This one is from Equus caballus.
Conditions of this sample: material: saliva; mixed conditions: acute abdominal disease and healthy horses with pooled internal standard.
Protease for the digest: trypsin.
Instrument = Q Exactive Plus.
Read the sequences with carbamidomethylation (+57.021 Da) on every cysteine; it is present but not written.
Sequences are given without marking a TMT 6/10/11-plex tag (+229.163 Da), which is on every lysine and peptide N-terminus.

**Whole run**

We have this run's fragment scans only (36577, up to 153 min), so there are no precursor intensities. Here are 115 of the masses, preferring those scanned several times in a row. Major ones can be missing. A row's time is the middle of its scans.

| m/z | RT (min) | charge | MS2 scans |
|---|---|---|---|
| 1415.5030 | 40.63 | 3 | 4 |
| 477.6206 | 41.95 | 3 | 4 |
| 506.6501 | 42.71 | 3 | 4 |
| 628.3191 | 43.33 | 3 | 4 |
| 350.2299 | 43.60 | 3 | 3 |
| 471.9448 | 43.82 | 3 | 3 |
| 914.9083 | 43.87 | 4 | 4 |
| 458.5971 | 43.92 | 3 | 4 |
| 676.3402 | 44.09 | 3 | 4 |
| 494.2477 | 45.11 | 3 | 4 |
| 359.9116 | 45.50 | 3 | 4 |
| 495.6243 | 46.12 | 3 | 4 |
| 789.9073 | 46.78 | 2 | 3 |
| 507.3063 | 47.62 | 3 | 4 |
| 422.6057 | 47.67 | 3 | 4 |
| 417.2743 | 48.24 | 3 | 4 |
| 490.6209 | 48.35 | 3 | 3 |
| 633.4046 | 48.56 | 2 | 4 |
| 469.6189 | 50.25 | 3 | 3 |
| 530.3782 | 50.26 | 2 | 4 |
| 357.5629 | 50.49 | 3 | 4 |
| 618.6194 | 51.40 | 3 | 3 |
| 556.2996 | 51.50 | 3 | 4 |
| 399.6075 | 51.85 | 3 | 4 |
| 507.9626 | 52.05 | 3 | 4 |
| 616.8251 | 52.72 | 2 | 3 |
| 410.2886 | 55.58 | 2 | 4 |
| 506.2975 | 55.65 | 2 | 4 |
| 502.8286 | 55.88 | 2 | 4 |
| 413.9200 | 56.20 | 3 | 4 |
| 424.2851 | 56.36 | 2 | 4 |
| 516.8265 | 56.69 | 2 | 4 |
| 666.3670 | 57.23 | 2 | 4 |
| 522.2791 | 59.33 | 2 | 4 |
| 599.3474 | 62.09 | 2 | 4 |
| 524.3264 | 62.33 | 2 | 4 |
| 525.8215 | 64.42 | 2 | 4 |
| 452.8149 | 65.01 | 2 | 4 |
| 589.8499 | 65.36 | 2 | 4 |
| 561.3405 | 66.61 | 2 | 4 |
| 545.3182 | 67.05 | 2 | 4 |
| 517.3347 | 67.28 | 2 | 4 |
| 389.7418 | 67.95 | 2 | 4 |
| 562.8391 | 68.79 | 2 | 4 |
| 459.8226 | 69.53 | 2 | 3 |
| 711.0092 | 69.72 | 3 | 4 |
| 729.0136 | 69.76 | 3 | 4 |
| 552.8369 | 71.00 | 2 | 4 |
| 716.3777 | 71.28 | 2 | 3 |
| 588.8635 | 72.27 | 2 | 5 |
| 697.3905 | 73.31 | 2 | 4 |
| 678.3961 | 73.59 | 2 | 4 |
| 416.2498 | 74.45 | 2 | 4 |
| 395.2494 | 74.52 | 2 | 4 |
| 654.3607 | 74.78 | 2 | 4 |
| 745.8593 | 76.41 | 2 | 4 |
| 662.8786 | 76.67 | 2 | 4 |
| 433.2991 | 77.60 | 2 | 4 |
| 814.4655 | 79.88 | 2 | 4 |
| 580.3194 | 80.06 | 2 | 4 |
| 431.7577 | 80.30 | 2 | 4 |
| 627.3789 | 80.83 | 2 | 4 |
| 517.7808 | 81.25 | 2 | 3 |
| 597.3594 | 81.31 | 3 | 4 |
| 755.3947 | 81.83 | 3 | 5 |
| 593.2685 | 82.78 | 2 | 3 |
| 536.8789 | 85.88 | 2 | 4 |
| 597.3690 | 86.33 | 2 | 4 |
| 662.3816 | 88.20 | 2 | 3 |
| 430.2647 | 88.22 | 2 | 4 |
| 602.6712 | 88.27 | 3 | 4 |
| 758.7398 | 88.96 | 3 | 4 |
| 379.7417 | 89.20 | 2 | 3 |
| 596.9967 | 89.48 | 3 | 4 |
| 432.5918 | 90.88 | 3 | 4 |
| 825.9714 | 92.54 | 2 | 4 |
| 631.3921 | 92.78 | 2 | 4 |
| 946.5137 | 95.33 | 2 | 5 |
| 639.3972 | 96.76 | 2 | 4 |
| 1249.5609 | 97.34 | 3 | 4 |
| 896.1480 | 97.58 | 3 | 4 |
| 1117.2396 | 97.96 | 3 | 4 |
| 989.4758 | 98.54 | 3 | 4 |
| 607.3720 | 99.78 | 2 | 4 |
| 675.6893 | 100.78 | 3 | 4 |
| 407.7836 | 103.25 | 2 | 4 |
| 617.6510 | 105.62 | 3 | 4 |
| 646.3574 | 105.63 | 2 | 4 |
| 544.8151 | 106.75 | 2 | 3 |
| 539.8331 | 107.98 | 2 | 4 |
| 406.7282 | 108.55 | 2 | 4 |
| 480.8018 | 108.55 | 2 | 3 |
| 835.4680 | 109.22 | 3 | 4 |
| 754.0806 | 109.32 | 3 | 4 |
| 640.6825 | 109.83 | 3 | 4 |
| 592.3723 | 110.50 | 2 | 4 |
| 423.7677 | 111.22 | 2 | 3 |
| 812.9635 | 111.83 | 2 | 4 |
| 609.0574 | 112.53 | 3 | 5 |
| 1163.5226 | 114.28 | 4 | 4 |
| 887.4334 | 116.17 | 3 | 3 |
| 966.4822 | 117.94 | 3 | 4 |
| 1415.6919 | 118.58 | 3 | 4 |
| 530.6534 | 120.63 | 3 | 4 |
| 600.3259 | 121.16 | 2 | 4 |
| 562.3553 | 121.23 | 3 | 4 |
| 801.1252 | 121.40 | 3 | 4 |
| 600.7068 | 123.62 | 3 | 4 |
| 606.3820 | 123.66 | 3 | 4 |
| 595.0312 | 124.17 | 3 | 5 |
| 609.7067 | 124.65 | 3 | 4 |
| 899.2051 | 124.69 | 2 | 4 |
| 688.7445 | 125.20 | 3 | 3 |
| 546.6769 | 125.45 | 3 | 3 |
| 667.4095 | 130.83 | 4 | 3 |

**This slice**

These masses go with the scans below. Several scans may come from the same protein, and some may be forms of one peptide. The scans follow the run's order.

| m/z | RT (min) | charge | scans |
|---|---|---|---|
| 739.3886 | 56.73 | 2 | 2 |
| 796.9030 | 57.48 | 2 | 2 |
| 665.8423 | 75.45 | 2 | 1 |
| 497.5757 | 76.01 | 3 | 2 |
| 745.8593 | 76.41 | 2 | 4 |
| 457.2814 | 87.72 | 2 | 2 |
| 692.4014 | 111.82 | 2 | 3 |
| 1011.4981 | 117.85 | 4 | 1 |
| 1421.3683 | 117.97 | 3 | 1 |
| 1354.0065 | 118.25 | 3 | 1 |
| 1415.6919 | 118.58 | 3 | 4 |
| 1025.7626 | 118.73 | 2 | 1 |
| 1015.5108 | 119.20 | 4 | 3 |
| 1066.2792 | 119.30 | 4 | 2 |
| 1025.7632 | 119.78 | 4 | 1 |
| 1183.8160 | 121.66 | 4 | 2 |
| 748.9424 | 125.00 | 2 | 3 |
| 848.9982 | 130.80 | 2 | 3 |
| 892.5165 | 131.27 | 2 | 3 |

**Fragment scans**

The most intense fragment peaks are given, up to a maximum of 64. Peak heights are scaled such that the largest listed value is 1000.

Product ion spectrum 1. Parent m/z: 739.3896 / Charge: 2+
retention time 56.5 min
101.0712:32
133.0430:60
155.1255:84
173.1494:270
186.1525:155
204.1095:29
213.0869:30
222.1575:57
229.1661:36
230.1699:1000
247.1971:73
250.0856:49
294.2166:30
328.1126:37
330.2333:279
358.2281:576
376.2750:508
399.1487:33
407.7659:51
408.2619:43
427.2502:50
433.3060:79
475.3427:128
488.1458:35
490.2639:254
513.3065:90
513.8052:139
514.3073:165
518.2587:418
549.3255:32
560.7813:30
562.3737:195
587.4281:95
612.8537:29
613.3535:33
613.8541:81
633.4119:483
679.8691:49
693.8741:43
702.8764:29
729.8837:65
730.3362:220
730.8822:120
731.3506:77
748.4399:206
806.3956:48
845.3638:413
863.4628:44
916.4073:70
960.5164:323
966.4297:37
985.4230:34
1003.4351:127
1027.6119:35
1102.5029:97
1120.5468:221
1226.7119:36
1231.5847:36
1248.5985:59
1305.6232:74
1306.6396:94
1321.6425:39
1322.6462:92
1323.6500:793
Ranking:
- QCPDDASVK, probability 99%
From: Ig-like domain-containing protein (H9GZV1)
Assignments: {"y1 +K": 376.2750, "y2 +V": 475.3427, "y3 +S": 562.3737, "y4 +A": 633.4119, "y5 +D": 748.4399, "y6 +D": 863.4628, "y7 +P": 960.5164, "y8 +C": 1120.5468, "y8++": 560.7813, "b1 +Q": 358.2281, "b2 +C": 518.2587, "b4 +PD": 730.3362, "b5 +D": 845.3638, "b6 +A": 916.4073, "b7 +S": 1003.4351, "b8 +V": 1102.5029, "b7-H2O": 985.4230, "a1": 330.2333, "a2": 490.2639, "p-NH3++": 730.8822, "int PD": 213.0869, "int PDD": 328.1126, "int PDDA": 399.1487, "int CPDD": 488.1458, "imm. Q": 101.0712, "imm. C(cam)": 133.0430, "tag ion": 230.1699}

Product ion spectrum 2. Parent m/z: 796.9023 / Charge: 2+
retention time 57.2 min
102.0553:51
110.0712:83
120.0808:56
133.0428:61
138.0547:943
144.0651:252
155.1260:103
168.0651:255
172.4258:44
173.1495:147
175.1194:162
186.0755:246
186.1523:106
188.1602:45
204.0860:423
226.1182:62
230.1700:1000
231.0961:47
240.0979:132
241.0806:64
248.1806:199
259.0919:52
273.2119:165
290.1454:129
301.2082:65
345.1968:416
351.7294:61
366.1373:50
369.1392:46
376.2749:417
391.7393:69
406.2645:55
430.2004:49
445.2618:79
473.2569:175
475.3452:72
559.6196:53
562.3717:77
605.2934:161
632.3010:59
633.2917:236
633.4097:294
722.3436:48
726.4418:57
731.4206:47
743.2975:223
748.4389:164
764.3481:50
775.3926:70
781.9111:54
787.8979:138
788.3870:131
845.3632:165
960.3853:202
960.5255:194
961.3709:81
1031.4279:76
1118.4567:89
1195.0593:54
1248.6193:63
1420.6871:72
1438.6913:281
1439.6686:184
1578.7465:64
Against scan 1, the neutral mass is about 115.03 Da heavier. Shared peaks include that scan's y1, y2, y3, y4, y5 and y7. Shifted by that mass: scan 1's b1 to 473.2569 (b2 here), b2 to 633.2917 (b3 here), b4 to 845.3632 (b5 here), b5 to 960.3853 (b6 here), b6 to 1031.4279 (b7 here).
Ranking:
- DQCPDDASVK, probability 99%
From: Ig-like domain-containing protein (H9GZV1)
Assignments: {"y1 +K": 376.2749, "y2 +V": 475.3452, "y3 +S": 562.3717, "y4 +A": 633.4097, "y5 +D": 748.4389, "y7 +PD": 960.5255, "y9 +QC": 1248.6193, "b1 +D": 345.1968, "b2 +Q": 473.2569, "b3 +C": 633.2917, "b5 +PD": 845.3632, "b6 +D": 960.3853, "b7 +A": 1031.4279, "b8 +S": 1118.4567, "y5-NH3": 731.4206, "a2": 445.2618, "a3": 605.2934, "p-H2O++": 787.8979, "p-NH3++": 788.3870, "imm. C(cam)": 133.0428, "tag ion": 230.1700}

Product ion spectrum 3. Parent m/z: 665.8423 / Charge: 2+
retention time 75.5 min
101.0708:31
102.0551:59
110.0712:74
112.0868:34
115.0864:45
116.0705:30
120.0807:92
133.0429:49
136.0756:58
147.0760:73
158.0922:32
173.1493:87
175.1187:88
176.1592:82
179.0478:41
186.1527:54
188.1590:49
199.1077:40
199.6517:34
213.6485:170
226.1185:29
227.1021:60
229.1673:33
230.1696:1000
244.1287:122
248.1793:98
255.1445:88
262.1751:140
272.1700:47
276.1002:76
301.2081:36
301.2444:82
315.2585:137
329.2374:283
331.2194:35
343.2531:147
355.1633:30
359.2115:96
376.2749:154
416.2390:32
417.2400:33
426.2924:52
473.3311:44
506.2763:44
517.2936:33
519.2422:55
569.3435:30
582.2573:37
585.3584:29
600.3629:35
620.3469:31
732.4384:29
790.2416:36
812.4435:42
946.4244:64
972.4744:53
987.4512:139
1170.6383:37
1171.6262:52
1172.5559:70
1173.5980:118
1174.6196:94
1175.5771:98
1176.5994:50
Ranking:
- ECPLCGLPR, probability 75%
- none of these, probability 25%
From: Ig-like domain-containing protein (H9GZV1), if the peptide is right
Assignments: {"y1 +R": 175.1187, "y2 +P": 272.1700, "y7": 812.4435, "y8 +C": 972.4744, "b1 +E": 359.2115, "b2 +C": 519.2422, "b6": 946.4244, "y1-NH3": 158.0922, "y2-NH3": 255.1445, "a1": 331.2194, "imm. E": 102.0551, "imm. R-NH3": 112.0868, "imm. C(cam)": 133.0429, "tag ion": 230.1696}

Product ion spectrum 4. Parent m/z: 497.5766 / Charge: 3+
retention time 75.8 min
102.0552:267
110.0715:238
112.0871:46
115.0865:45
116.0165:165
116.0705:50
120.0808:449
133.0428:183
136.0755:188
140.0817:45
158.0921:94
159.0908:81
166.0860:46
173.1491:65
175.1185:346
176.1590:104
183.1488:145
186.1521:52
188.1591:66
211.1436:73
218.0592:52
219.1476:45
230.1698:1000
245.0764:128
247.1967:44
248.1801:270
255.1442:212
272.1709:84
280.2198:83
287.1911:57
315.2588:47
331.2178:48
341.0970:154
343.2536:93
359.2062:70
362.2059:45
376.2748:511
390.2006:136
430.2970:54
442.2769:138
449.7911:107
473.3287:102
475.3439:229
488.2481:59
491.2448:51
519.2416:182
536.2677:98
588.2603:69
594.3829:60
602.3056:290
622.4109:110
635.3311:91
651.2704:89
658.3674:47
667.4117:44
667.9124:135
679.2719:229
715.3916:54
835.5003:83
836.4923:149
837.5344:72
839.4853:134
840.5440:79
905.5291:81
Ranking:
- CECPLCGLPR, probability 99%
From: Ig-like domain-containing protein (H9GZV1)
Assignments: {"y1 +R": 175.1185, "y2 +P": 272.1709, "y4 +GL": 442.2769, "y5 +C": 602.3056, "y6 +L": 715.3916, "b1 +C": 390.2006, "b2 +E": 519.2416, "b3 +C": 679.2719, "y1-NH3": 158.0921, "y2-NH3": 255.1442, "a1": 362.2059, "a2": 491.2448, "imm. E": 102.0552, "imm. R-NH3": 112.0871, "imm. C(cam)": 133.0428, "tag ion": 230.1698}

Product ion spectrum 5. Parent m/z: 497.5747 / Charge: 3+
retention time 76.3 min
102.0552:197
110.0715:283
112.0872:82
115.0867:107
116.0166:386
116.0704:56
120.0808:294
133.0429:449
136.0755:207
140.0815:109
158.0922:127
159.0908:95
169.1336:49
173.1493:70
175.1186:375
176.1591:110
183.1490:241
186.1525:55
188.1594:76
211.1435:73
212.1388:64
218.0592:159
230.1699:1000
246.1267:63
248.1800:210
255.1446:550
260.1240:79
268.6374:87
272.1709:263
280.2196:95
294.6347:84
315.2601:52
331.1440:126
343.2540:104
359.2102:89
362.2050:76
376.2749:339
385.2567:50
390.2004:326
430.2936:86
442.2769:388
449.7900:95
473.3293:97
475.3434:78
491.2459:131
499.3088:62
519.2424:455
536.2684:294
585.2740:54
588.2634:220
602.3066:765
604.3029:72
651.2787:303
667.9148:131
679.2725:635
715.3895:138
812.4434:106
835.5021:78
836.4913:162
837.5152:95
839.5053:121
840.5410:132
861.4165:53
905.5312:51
The same precursor as scan 4. The peaks in common include that scan's b1, b2, b3, y1, y2, y4, y5 and y6.
Ranking:
- CECPLCGLPR, probability 99%
From: Ig-like domain-containing protein (H9GZV1)
Assignments: {"y1 +R": 175.1186, "y2 +P": 272.1709, "y3 +L": 385.2567, "y4 +G": 442.2769, "y5 +C": 602.3066, "y6 +L": 715.3895, "y7 +P": 812.4434, "b1 +C": 390.2004, "b2 +E": 519.2424, "b3 +C": 679.2725, "y1-NH3": 158.0922, "y2-NH3": 255.1446, "y5-NH3": 585.2740, "a1": 362.2050, "a2": 491.2459, "a3": 651.2787, "int LCG": 331.1440, "imm. E": 102.0552, "imm. R-NH3": 112.0872, "imm. C(cam)": 133.0429, "tag ion": 230.1699}

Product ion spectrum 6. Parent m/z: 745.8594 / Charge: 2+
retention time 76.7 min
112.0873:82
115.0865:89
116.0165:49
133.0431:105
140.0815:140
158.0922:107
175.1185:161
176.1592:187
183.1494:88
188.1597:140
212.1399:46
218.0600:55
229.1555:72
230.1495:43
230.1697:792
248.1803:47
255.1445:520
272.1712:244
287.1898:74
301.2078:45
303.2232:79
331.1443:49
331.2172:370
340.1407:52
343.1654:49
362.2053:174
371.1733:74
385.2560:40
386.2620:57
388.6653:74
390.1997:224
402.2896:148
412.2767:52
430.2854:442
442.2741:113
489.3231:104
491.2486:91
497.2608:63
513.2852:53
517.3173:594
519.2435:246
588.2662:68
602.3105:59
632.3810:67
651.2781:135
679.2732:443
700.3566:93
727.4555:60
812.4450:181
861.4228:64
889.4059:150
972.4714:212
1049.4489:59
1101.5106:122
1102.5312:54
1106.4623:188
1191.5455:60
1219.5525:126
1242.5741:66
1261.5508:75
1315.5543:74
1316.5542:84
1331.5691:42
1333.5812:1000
Same neutral mass as scan 5, in a different charge state and at about the same time. The peaks in common include that scan's b2, b3, y1, y2, y3, y4, y5 and y7.
Ranking:
- CECPLCGLPR, probability 99%
From: Ig-like domain-containing protein (H9GZV1)
Assignments: {"y1 +R": 175.1185, "y2 +P": 272.1712, "y3 +L": 385.2560, "y4 +G": 442.2741, "y5 +C": 602.3105, "y7 +PL": 812.4450, "y8 +C": 972.4714, "y9 +E": 1101.5106, "b1 +C": 390.1997, "b2 +E": 519.2435, "b3 +C": 679.2732, "b5 +PL": 889.4059, "b6 +C": 1049.4489, "b7 +G": 1106.4623, "b8 +L": 1219.5525, "y1-NH3": 158.0922, "y2-NH3": 255.1445, "a1": 362.2053, "a2": 491.2486, "a3": 651.2781, "a8": 1191.5455, "int LCG": 331.1443, "int CPL": 371.1733, "imm. R-NH3": 112.0873, "imm. C(cam)": 133.0431, "tag ion": 230.1697}

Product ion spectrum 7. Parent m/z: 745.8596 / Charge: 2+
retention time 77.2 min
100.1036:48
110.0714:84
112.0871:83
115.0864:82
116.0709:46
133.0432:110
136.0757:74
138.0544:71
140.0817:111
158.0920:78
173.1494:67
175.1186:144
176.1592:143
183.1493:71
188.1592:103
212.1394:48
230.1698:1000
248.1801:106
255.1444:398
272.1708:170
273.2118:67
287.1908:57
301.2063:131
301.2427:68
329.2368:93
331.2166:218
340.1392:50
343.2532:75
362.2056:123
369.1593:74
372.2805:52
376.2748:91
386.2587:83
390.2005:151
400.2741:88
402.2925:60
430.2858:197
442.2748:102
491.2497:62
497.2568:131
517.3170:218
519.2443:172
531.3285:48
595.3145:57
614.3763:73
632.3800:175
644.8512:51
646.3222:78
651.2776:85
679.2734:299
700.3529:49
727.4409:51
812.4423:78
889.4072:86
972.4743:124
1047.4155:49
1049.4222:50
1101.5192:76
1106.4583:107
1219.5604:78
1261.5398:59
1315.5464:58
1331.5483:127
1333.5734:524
The same precursor as scan 6. Shared peaks include that scan's b5, b7, y1, y2, y4, y7, y8 and y9.
Ranking:
- CECPLCGLPR, probability 99%
From: Ig-like domain-containing protein (H9GZV1)
Assignments: {"y1 +R": 175.1186, "y2 +P": 272.1708, "y4 +GL": 442.2748, "y7 +PLC": 812.4423, "y8 +C": 972.4743, "y9 +E": 1101.5192, "b1 +C": 390.2005, "b2 +E": 519.2443, "b3 +C": 679.2734, "b5 +PL": 889.4072, "b7 +CG": 1106.4583, "y1-NH3": 158.0920, "y2-NH3": 255.1444, "a1": 362.2056, "a2": 491.2497, "a3": 651.2776, "imm. R-NH3": 112.0871, "imm. C(cam)": 133.0432, "tag ion": 230.1698}

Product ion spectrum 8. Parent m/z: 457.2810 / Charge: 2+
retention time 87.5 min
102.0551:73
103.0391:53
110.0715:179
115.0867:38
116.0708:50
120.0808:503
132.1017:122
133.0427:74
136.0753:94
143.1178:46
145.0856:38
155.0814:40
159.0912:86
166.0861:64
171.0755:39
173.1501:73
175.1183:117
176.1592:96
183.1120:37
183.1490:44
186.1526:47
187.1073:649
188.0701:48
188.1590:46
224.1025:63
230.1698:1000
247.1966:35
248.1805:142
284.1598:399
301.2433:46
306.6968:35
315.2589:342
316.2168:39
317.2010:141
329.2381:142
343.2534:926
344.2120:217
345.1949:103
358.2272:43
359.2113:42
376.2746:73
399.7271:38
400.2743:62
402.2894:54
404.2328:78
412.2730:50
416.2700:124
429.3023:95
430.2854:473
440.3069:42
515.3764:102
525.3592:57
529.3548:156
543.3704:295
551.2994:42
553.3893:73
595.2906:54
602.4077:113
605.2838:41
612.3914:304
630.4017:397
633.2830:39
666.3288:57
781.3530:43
Ranking:
- LSLSPPA, probability 95%
From: Ig-like domain-containing protein (H9GZV1)
Assignments: {"y2 +PA": 187.1073, "y3 +P": 284.1598, "b1 +L": 343.2534, "b2 +S": 430.2854, "b3 +L": 543.3704, "b4 +S": 630.4017, "b2-H2O": 412.2730, "b3-H2O": 525.3592, "b4-H2O": 612.3914, "a1": 315.2589, "a2": 402.2894, "a3": 515.3764, "a4": 602.4077, "tag ion": 230.1698}

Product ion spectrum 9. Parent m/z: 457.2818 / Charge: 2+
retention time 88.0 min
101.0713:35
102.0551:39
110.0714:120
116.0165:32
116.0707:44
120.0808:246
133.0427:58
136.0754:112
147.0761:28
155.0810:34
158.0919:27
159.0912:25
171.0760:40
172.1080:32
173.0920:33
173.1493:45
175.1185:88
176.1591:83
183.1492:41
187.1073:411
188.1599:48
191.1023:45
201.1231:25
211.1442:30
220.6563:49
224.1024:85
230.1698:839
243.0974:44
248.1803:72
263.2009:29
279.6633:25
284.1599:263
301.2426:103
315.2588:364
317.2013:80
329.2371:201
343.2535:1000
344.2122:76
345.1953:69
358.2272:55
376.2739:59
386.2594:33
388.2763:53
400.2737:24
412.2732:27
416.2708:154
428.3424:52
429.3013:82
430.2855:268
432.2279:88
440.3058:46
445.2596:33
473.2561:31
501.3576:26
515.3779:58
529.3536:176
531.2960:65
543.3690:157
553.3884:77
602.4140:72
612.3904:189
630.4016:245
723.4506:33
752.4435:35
The same precursor as scan 8. Shared peaks include scan 8's b1, b2, b3, b4, y2 and y3.
Ranking:
- LSLSPPA, probability 90%
From: Ig-like domain-containing protein (H9GZV1)
Assignments: {"y2 +PA": 187.1073, "y3 +P": 284.1599, "b1 +L": 343.2535, "b2 +S": 430.2855, "b3 +L": 543.3690, "b4 +S": 630.4016, "b2-H2O": 412.2732, "b4-H2O": 612.3904, "a1": 315.2588, "a3": 515.3779, "int SL": 201.1231, "tag ion": 230.1698}

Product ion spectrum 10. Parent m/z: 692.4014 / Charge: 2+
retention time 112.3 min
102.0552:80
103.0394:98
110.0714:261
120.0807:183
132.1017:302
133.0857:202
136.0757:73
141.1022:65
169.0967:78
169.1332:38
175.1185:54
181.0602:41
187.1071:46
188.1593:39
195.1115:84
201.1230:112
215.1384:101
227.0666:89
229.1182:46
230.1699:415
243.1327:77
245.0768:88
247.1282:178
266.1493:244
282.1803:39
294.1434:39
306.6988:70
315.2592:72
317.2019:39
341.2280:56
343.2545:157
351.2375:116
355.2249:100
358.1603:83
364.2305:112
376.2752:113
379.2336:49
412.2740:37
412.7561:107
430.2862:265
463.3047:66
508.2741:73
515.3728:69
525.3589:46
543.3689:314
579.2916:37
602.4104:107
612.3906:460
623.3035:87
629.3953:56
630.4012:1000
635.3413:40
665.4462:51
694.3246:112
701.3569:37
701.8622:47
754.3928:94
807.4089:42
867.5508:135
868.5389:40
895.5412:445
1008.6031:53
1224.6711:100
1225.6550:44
Relative to scan 9, this peptide measures about 470.24 Da heavier. Recurring here: that scan's b1, b2, b3 and b4. Moved by the same mass: that scan's y3 to 754.3928 (y7 here).
Ranking:
- LSLSPPAIEDL, probability 99%
From: Ig-like domain-containing protein (H9GZV1)
Assignments: {"y1 +L": 132.1017, "y2 +D": 247.1282, "y7": 754.3928, "b1 +L": 343.2545, "b2 +S": 430.2862, "b3 +L": 543.3689, "b4 +S": 630.4012, "b7 +PPA": 895.5412, "y2-H2O": 229.1182, "y3-H2O": 358.1603, "b2-H2O": 412.2740, "b3-H2O": 525.3589, "b4-H2O": 612.3906, "a1": 315.2592, "a3": 515.3728, "a4": 602.4104, "a7": 867.5508, "int PA-CO": 141.1022, "int PA": 169.0967, "int PP": 195.1115, "int SL": 201.1230, "int IE-CO": 215.1384, "int ED-H2O": 227.0666, "int IE": 243.1327, "int ED": 245.0768, "int PPA": 266.1493, "int PAI": 282.1803, "int PPAI": 379.2336, "int PPAIE": 508.2741, "int PPAIED": 623.3035, "imm. E": 102.0552, "tag ion": 230.1699}

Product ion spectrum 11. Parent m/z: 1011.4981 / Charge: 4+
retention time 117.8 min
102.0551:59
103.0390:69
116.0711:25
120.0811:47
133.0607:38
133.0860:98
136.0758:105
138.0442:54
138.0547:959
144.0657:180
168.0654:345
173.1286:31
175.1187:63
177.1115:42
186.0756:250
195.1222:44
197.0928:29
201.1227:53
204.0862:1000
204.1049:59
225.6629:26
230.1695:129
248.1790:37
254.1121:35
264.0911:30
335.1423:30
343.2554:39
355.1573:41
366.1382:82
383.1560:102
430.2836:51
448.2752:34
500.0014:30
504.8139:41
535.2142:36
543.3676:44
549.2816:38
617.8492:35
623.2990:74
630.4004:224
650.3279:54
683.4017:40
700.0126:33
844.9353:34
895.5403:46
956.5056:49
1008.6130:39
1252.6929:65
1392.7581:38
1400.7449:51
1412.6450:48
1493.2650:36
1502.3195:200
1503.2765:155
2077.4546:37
Ranking:
- LSLSPPAIEDLLLSSNASLTCTLR carrying about 1241 Da of N-glycan of unsettled composition, taking the precursor as the M+1 isotope peak, probability 90%
From: Ig-like domain-containing protein (H9GZV1)
Assignments: {"y1 +R": 175.1187, "y4 +CTL": 549.2816, "y5 +T": 650.3279, "b1 +L": 343.2554, "b2 +S": 430.2836, "b3 +L": 543.3676, "b4 +S": 630.4004, "b7 +PPA": 895.5403, "b8 +I": 1008.6130, "b10 +ED": 1252.6929, "ox HexNAc fragment": 138.0547, "ox HexNAc fragment": 144.0657, "ox HexNAc-2H2O": 168.0654, "ox HexNAc-H2O": 186.0756, "ox HexNAc": 204.0862, "ox HexHexNAc": 366.1382, "Y0++": 1400.7449, "Y1++": 1502.3195, "int SL-CO": 173.1286, "int SL": 201.1227, "int PPAIED": 623.2990, "imm. E": 102.0551, "tag ion": 230.1695}

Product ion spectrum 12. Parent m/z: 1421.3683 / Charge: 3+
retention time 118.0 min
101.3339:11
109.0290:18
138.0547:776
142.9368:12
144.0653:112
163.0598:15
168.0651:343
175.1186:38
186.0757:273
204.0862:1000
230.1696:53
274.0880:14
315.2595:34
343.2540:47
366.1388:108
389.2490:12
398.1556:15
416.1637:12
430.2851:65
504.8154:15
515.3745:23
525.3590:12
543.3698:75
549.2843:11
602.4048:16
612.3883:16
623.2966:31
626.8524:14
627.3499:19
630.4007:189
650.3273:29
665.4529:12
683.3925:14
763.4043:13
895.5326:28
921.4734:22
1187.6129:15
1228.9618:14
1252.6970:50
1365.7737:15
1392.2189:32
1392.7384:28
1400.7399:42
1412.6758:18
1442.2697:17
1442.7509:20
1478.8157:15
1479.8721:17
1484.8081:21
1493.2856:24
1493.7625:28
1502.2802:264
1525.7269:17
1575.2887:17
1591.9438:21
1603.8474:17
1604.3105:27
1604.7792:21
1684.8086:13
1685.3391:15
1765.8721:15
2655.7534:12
Ranking: no reliable match

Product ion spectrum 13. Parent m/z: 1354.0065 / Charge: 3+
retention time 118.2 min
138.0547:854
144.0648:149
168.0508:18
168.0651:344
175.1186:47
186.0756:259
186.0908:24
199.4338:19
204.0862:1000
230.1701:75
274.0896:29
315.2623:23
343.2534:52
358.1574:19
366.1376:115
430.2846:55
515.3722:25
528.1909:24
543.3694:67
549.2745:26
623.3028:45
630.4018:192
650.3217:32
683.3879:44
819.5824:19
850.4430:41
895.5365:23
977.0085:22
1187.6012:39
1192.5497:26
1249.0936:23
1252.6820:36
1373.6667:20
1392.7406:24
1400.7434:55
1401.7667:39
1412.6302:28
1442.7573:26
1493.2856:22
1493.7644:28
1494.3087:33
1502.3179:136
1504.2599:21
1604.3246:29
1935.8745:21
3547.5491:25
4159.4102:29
Ranking: none found

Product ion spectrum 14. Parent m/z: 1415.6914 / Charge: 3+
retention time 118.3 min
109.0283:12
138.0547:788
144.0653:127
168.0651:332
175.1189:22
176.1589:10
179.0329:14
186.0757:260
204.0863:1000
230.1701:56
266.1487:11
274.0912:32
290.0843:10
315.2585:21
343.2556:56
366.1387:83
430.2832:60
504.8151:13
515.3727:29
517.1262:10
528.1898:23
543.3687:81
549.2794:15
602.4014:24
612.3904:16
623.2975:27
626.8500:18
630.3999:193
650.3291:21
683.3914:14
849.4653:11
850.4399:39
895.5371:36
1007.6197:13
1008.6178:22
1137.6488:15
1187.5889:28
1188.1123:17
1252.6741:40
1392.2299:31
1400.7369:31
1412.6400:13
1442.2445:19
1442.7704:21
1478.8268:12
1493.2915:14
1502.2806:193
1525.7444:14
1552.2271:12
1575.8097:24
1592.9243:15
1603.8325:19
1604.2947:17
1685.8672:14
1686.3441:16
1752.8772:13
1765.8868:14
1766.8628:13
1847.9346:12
Ranking:
- LSLSPPAIEDLLLSSNASLTCTLR plus an N-glycan near 1445 Da; its composition is open, probability 90%
From: Ig-like domain-containing protein (H9GZV1)
Assignments: {"y1 +R": 175.1189, "y4 +CTL": 549.2794, "y5 +T": 650.3291, "y7 +SL": 850.4399, "b1 +L": 343.2556, "b2 +S": 430.2832, "b3 +L": 543.3687, "b4 +S": 630.3999, "b7 +PPA": 895.5371, "b8 +I": 1008.6178, "b10 +ED": 1252.6741, "b4-H2O": 612.3904, "a1": 315.2585, "a3": 515.3727, "a4": 602.4014, "ox HexNAc fragment": 138.0547, "ox HexNAc fragment": 144.0653, "ox HexNAc-2H2O": 168.0651, "ox HexNAc-H2O": 186.0757, "ox HexNAc": 204.0863, "ox HexHexNAc": 366.1387, "ox Hex2HexNAc": 528.1898, "Y1++": 1502.2806, "Y2++": 1603.8325, "Y4++": 1765.8868, "int PPA": 266.1487, "int PPAIED": 623.2975, "tag ion": 230.1701}

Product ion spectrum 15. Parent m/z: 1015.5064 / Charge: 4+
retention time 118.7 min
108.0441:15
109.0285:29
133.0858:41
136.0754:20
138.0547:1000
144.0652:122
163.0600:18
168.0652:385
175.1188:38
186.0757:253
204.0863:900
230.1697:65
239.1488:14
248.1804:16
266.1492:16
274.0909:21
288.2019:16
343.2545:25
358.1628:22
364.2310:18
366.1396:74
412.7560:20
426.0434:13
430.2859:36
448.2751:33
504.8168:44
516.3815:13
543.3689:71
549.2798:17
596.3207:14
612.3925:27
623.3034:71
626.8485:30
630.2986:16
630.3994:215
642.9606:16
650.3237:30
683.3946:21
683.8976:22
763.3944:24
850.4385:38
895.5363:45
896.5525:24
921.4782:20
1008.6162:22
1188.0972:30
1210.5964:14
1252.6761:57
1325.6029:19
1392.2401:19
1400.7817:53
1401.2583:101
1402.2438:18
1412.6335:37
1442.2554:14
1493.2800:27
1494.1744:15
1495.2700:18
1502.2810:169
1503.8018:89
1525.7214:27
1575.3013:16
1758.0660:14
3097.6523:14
Ranking:
- LSLSPPAIEDLLLSSN(+1257.45)ASLTCTLR at M+1, probability 90%
From: Ig-like domain-containing protein (H9GZV1)
Assignments: {"y1 +R": 175.1188, "y2 +L": 288.2019, "y4 +CT": 549.2798, "y5 +T": 650.3237, "y7 +SL": 850.4385, "y8 +A": 921.4782, "b1 +L": 343.2545, "b2 +S": 430.2859, "b3 +L": 543.3689, "b4 +S": 630.3994, "b7 +PPA": 895.5363, "b8 +I": 1008.6162, "b10 +ED": 1252.6761, "b4-H2O": 612.3925, "ox HexNAc fragment": 138.0547, "ox HexNAc fragment": 144.0652, "ox HexNAc-2H2O": 168.0652, "ox HexNAc-H2O": 186.0757, "ox HexNAc": 204.0863, "ox HexHexNAc": 366.1396, "Y0++": 1400.7817, "Y1++": 1502.2810, "int PPA": 266.1492, "int PPAIED": 623.3034, "tag ion": 230.1697}

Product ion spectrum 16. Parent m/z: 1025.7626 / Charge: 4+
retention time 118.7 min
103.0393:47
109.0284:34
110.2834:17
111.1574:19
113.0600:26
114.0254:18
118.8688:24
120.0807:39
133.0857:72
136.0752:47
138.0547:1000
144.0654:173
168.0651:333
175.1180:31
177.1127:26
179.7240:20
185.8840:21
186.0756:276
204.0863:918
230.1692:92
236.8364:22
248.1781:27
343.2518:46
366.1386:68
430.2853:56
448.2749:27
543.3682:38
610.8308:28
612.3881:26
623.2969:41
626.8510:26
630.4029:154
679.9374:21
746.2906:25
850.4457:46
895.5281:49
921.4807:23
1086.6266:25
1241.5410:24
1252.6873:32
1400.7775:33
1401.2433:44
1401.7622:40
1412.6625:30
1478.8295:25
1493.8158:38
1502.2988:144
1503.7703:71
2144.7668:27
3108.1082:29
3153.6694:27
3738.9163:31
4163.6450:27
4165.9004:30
Ranking:
- LSLSPPAIEDLLLSSN(+1298.48)ASLTCTLR at M+1, probability 90%
From: Ig-like domain-containing protein (H9GZV1)
Assignments: {"y1 +R": 175.1180, "y7": 850.4457, "y8 +A": 921.4807, "b1 +L": 343.2518, "b2 +S": 430.2853, "b3 +L": 543.3682, "b4 +S": 630.4029, "b7 +PPA": 895.5281, "b10 +IED": 1252.6873, "b4-H2O": 612.3881, "ox HexNAc fragment": 138.0547, "ox HexNAc fragment": 144.0654, "ox HexNAc-2H2O": 168.0651, "ox HexNAc-H2O": 186.0756, "ox HexNAc": 204.0863, "ox HexHexNAc": 366.1386, "Y0++": 1400.7775, "Y1++": 1502.2988, "int PPAIED": 623.2969, "tag ion": 230.1692}

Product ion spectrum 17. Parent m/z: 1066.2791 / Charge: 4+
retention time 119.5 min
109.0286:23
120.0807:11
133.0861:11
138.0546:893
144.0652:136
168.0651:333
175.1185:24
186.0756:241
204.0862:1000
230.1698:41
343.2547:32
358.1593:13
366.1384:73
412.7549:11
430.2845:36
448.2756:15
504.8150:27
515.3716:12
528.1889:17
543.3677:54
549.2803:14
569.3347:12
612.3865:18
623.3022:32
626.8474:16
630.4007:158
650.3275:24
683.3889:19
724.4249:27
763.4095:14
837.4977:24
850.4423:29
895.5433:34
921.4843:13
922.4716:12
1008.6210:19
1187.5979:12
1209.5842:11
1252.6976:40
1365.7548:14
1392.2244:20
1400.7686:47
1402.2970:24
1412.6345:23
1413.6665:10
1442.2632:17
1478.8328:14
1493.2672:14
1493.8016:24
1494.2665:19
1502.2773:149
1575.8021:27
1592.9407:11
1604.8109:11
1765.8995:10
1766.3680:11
Ranking:
- LSLSPPAIEDLLLSSN(+1460.53)ASLTCTLR at M+1, probability 90%
From: Ig-like domain-containing protein (H9GZV1)
Assignments: {"y1 +R": 175.1185, "y4 +CTL": 549.2803, "y5 +T": 650.3275, "y6 +L": 763.4095, "y7 +S": 850.4423, "y8 +A": 921.4843, "y11 +SSN": 1209.5842, "b1 +L": 343.2547, "b2 +S": 430.2845, "b3 +L": 543.3677, "b4 +S": 630.4007, "b7 +PPA": 895.5433, "b8 +I": 1008.6210, "b10 +ED": 1252.6976, "b4-H2O": 612.3865, "a3": 515.3716, "ox HexNAc fragment": 138.0546, "ox HexNAc fragment": 144.0652, "ox HexNAc-2H2O": 168.0651, "ox HexNAc-H2O": 186.0756, "ox HexNAc": 204.0862, "ox HexHexNAc": 366.1384, "ox Hex2HexNAc": 528.1889, "Y0++": 1400.7686, "Y4++": 1765.8995, "int IED": 358.1593, "int PPAIED": 623.3022, "tag ion": 230.1698}

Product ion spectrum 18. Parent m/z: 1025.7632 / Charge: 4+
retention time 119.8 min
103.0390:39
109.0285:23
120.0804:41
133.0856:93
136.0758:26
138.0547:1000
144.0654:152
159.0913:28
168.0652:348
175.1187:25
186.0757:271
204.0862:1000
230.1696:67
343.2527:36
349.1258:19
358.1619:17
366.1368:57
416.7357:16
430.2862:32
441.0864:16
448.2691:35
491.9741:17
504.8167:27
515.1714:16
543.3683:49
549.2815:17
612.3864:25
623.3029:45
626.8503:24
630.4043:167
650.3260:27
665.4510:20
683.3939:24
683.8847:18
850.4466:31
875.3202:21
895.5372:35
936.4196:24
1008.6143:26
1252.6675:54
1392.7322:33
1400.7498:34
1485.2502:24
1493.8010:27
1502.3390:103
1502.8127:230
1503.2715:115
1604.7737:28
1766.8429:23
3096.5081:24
Ranking: no peptide assigned

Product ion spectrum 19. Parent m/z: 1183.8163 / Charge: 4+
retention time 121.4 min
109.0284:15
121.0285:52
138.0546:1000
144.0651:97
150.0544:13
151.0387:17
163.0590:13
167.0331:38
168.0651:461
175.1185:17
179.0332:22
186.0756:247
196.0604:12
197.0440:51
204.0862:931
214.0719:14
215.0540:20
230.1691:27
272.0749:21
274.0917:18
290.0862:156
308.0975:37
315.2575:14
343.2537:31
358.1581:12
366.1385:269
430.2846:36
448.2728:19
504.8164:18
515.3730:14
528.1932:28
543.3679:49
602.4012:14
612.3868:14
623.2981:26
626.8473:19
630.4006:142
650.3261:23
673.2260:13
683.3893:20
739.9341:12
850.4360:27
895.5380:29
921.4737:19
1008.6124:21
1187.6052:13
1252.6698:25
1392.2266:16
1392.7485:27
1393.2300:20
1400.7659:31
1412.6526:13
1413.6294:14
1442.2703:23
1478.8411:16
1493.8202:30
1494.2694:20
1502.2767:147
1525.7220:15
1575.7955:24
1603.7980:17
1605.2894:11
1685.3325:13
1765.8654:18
Ranking: not identified

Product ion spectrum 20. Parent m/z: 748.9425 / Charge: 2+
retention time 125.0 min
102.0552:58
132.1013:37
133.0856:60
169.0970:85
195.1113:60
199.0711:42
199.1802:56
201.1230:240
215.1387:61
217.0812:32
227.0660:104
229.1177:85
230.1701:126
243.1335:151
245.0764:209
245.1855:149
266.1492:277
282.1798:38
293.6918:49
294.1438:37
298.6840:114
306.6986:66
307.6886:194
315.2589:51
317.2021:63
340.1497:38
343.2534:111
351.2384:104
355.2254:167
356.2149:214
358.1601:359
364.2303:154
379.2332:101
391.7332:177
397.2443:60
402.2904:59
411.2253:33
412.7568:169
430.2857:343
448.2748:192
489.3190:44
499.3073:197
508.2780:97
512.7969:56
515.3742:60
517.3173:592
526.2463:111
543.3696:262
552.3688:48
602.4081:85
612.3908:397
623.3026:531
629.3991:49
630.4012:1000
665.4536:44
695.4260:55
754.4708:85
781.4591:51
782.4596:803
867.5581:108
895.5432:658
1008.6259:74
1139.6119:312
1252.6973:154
Compared with scan 10, the neutral mass is about 113.08 Da heavier. The peaks in common include scan 10's b1, b2, b3, b4, b7 and y1.
Ranking:
- LSLSPPAIEDLL, probability 99%
From: Ig-like domain-containing protein (H9GZV1)
Assignments: {"y1 +L": 132.1013, "y2 +L": 245.1855, "b1 +L": 343.2534, "b2 +S": 430.2857, "b3 +L": 543.3696, "b4 +S": 630.4012, "b7 +PPA": 895.5432, "b8 +I": 1008.6259, "b10 +ED": 1252.6973, "b4-H2O": 612.3908, "a1": 315.2589, "a2": 402.2904, "a3": 515.3742, "a4": 602.4081, "int PPA": 266.1492, "int PAI": 282.1798, "int IED-H2O": 340.1497, "int IED": 358.1601, "int PPAI": 379.2332, "int PAIE": 411.2253, "int PPAIE": 508.2780, "int PAIED": 526.2463, "int PPAIED": 623.3026, "imm. E": 102.0552, "tag ion": 230.1701}

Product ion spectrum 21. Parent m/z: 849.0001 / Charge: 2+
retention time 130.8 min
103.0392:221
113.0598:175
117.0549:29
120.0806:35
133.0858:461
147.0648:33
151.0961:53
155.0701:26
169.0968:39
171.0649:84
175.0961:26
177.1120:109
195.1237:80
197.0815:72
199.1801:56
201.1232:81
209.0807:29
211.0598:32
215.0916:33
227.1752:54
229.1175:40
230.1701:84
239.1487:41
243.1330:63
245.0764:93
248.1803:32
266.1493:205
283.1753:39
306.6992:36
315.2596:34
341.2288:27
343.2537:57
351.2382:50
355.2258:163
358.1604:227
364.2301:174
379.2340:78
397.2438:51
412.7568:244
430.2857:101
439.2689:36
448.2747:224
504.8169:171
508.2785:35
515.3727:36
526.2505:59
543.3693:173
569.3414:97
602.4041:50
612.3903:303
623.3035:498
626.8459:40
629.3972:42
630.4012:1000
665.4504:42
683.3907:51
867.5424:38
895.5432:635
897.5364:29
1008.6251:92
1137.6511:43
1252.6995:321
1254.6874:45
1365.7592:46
Compared with scan 20, the neutral mass is about 200.12 Da heavier. Recurring here: scan 20's b1, b2, b3, b4, b7, b8 and b10.
Ranking:
- LSLSPPAIEDLLLS, probability 99%
From: Ig-like domain-containing protein (H9GZV1)
Assignments: {"b1 +L": 343.2537, "b2 +S": 430.2857, "b3 +L": 543.3693, "b4 +S": 630.4012, "b7 +PPA": 895.5432, "b8 +I": 1008.6251, "b10 +ED": 1252.6995, "y2-H2O": 201.1232, "b4-H2O": 612.3903, "a1": 315.2596, "a3": 515.3727, "a4": 602.4041, "a7": 867.5424, "int PPA": 266.1493, "int IED": 358.1604, "int PPAI": 379.2340, "int PPAIE": 508.2785, "int PAIED": 526.2505, "int PPAIED": 623.3035, "tag ion": 230.1701}

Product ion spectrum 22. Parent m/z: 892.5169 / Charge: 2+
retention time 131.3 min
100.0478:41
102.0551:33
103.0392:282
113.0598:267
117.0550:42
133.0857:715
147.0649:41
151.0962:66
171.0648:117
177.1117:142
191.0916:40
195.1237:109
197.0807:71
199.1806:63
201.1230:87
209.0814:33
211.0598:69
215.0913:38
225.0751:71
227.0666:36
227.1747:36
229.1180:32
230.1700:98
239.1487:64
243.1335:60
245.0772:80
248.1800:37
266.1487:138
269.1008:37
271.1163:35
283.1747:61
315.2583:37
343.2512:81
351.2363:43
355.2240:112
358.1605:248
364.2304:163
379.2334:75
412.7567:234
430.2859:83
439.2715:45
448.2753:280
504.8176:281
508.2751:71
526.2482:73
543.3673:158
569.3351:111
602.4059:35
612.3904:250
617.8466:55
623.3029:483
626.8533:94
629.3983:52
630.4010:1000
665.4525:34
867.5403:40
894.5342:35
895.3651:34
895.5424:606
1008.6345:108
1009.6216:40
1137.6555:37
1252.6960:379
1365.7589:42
Compared with scan 21, this peptide measures about 87.03 Da heavier. The peaks in common include scan 21's b1, b2, b3, b4, b7, b8 and b10.
Ranking:
- LSLSPPAIEDLLLSS, probability 98%
From: Ig-like domain-containing protein (H9GZV1)
Assignments: {"b1 +L": 343.2512, "b2 +S": 430.2859, "b3 +L": 543.3673, "b4 +S": 630.4010, "b7 +PPA": 895.5424, "b8 +I": 1008.6345, "b9 +E": 1137.6555, "b10 +D": 1252.6960, "b11 +L": 1365.7589, "b4-H2O": 612.3904, "a1": 315.2583, "a4": 602.4059, "int PPA": 266.1487, "int IED": 358.1605, "int PPAI": 379.2334, "int PPAIE": 508.2751, "int PAIED": 526.2482, "int PPAIED": 623.3029, "imm. E": 102.0551, "tag ion": 230.1700}

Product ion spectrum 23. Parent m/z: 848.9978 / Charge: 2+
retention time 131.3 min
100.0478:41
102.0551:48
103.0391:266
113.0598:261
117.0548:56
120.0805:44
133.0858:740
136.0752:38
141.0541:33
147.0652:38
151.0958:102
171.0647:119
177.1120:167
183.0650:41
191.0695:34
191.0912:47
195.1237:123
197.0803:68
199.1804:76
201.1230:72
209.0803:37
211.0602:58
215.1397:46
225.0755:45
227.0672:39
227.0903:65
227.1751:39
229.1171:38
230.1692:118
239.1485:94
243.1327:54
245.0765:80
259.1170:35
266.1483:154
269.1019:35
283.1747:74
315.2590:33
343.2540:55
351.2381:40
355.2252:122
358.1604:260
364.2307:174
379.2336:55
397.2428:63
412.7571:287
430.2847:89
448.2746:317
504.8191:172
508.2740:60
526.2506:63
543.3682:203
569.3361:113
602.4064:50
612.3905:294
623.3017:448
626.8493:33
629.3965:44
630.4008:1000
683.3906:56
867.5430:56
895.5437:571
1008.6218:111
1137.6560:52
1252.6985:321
Same precursor as scan 21. Shared peaks include that scan's b1, b2, b3, b4, b7, b8 and b10.
Ranking:
- LSLSPPAIEDLLLS, probability 99%
From: Ig-like domain-containing protein (H9GZV1)
Assignments: {"b1 +L": 343.2540, "b2 +S": 430.2847, "b3 +L": 543.3682, "b4 +S": 630.4008, "b7 +PPA": 895.5437, "b8 +I": 1008.6218, "b9 +E": 1137.6560, "b10 +D": 1252.6985, "y2-H2O": 201.1230, "b4-H2O": 612.3905, "a1": 315.2590, "a4": 602.4064, "a7": 867.5430, "int PPA": 266.1483, "int IED": 358.1604, "int PPAI": 379.2336, "int PPAIE": 508.2740, "int PAIED": 526.2506, "int PPAIED": 623.3017, "imm. E": 102.0551, "tag ion": 230.1692}

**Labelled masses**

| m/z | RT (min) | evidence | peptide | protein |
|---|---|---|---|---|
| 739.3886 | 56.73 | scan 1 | QCPDDASVK | Ig-like domain-containing protein (H9GZV1) |
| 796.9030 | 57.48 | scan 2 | DQCPDDASVK | Ig-like domain-containing protein (H9GZV1) |
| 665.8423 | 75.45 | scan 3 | ECPLCGLPR (uncertain) | Ig-like domain-containing protein (H9GZV1), if the peptide is right |
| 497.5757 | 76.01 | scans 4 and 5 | CECPLCGLPR | Ig-like domain-containing protein (H9GZV1) |
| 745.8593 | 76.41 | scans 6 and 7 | CECPLCGLPR | Ig-like domain-containing protein (H9GZV1) |
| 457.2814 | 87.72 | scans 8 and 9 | LSLSPPA | Ig-like domain-containing protein (H9GZV1) |
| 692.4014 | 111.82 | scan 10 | LSLSPPAIEDL | Ig-like domain-containing protein (H9GZV1) |
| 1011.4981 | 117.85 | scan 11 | LSLSPPAIEDLLLSSNASLTCTLR with an N-glycan of about 1241 Da, composition not settled, taking the precursor as the M+1 isotope peak | Ig-like domain-containing protein (H9GZV1) |
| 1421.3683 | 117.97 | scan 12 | unknown | - |
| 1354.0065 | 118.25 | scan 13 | unknown | - |
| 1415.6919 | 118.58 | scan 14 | LSLSPPAIEDLLLSSNASLTCTLR carrying about 1445 Da of N-glycan of unsettled composition | Ig-like domain-containing protein (H9GZV1) |
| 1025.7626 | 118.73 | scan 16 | LSLSPPAIEDLLLSSN(+1298.48)ASLTCTLR at M+1 | Ig-like domain-containing protein (H9GZV1) |
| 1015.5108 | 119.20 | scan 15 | LSLSPPAIEDLLLSSN(+1257.45)ASLTCTLR at M+1 | Ig-like domain-containing protein (H9GZV1) |
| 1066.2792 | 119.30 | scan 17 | LSLSPPAIEDLLLSSN(+1460.53)ASLTCTLR at M+1 | Ig-like domain-containing protein (H9GZV1) |
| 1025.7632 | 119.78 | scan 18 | unknown | - |
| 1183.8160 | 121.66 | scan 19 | unknown | - |
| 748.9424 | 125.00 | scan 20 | LSLSPPAIEDLL | Ig-like domain-containing protein (H9GZV1) |
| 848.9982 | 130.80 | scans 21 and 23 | LSLSPPAIEDLLLS | Ig-like domain-containing protein (H9GZV1) |
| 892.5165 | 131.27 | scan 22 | LSLSPPAIEDLLLSS | Ig-like domain-containing protein (H9GZV1) |

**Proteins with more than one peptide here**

- Scans 1, 2, 4, 5, 6, 7, 8, 9, 10, 11, 14, 15, 16, 17, 20, 21, 22 and 23: 9 peptides of Ig-like domain-containing protein (H9GZV1). These scans cover residues 89-98 and 125-158 of its 362 residues. Scan 3 may belong here too.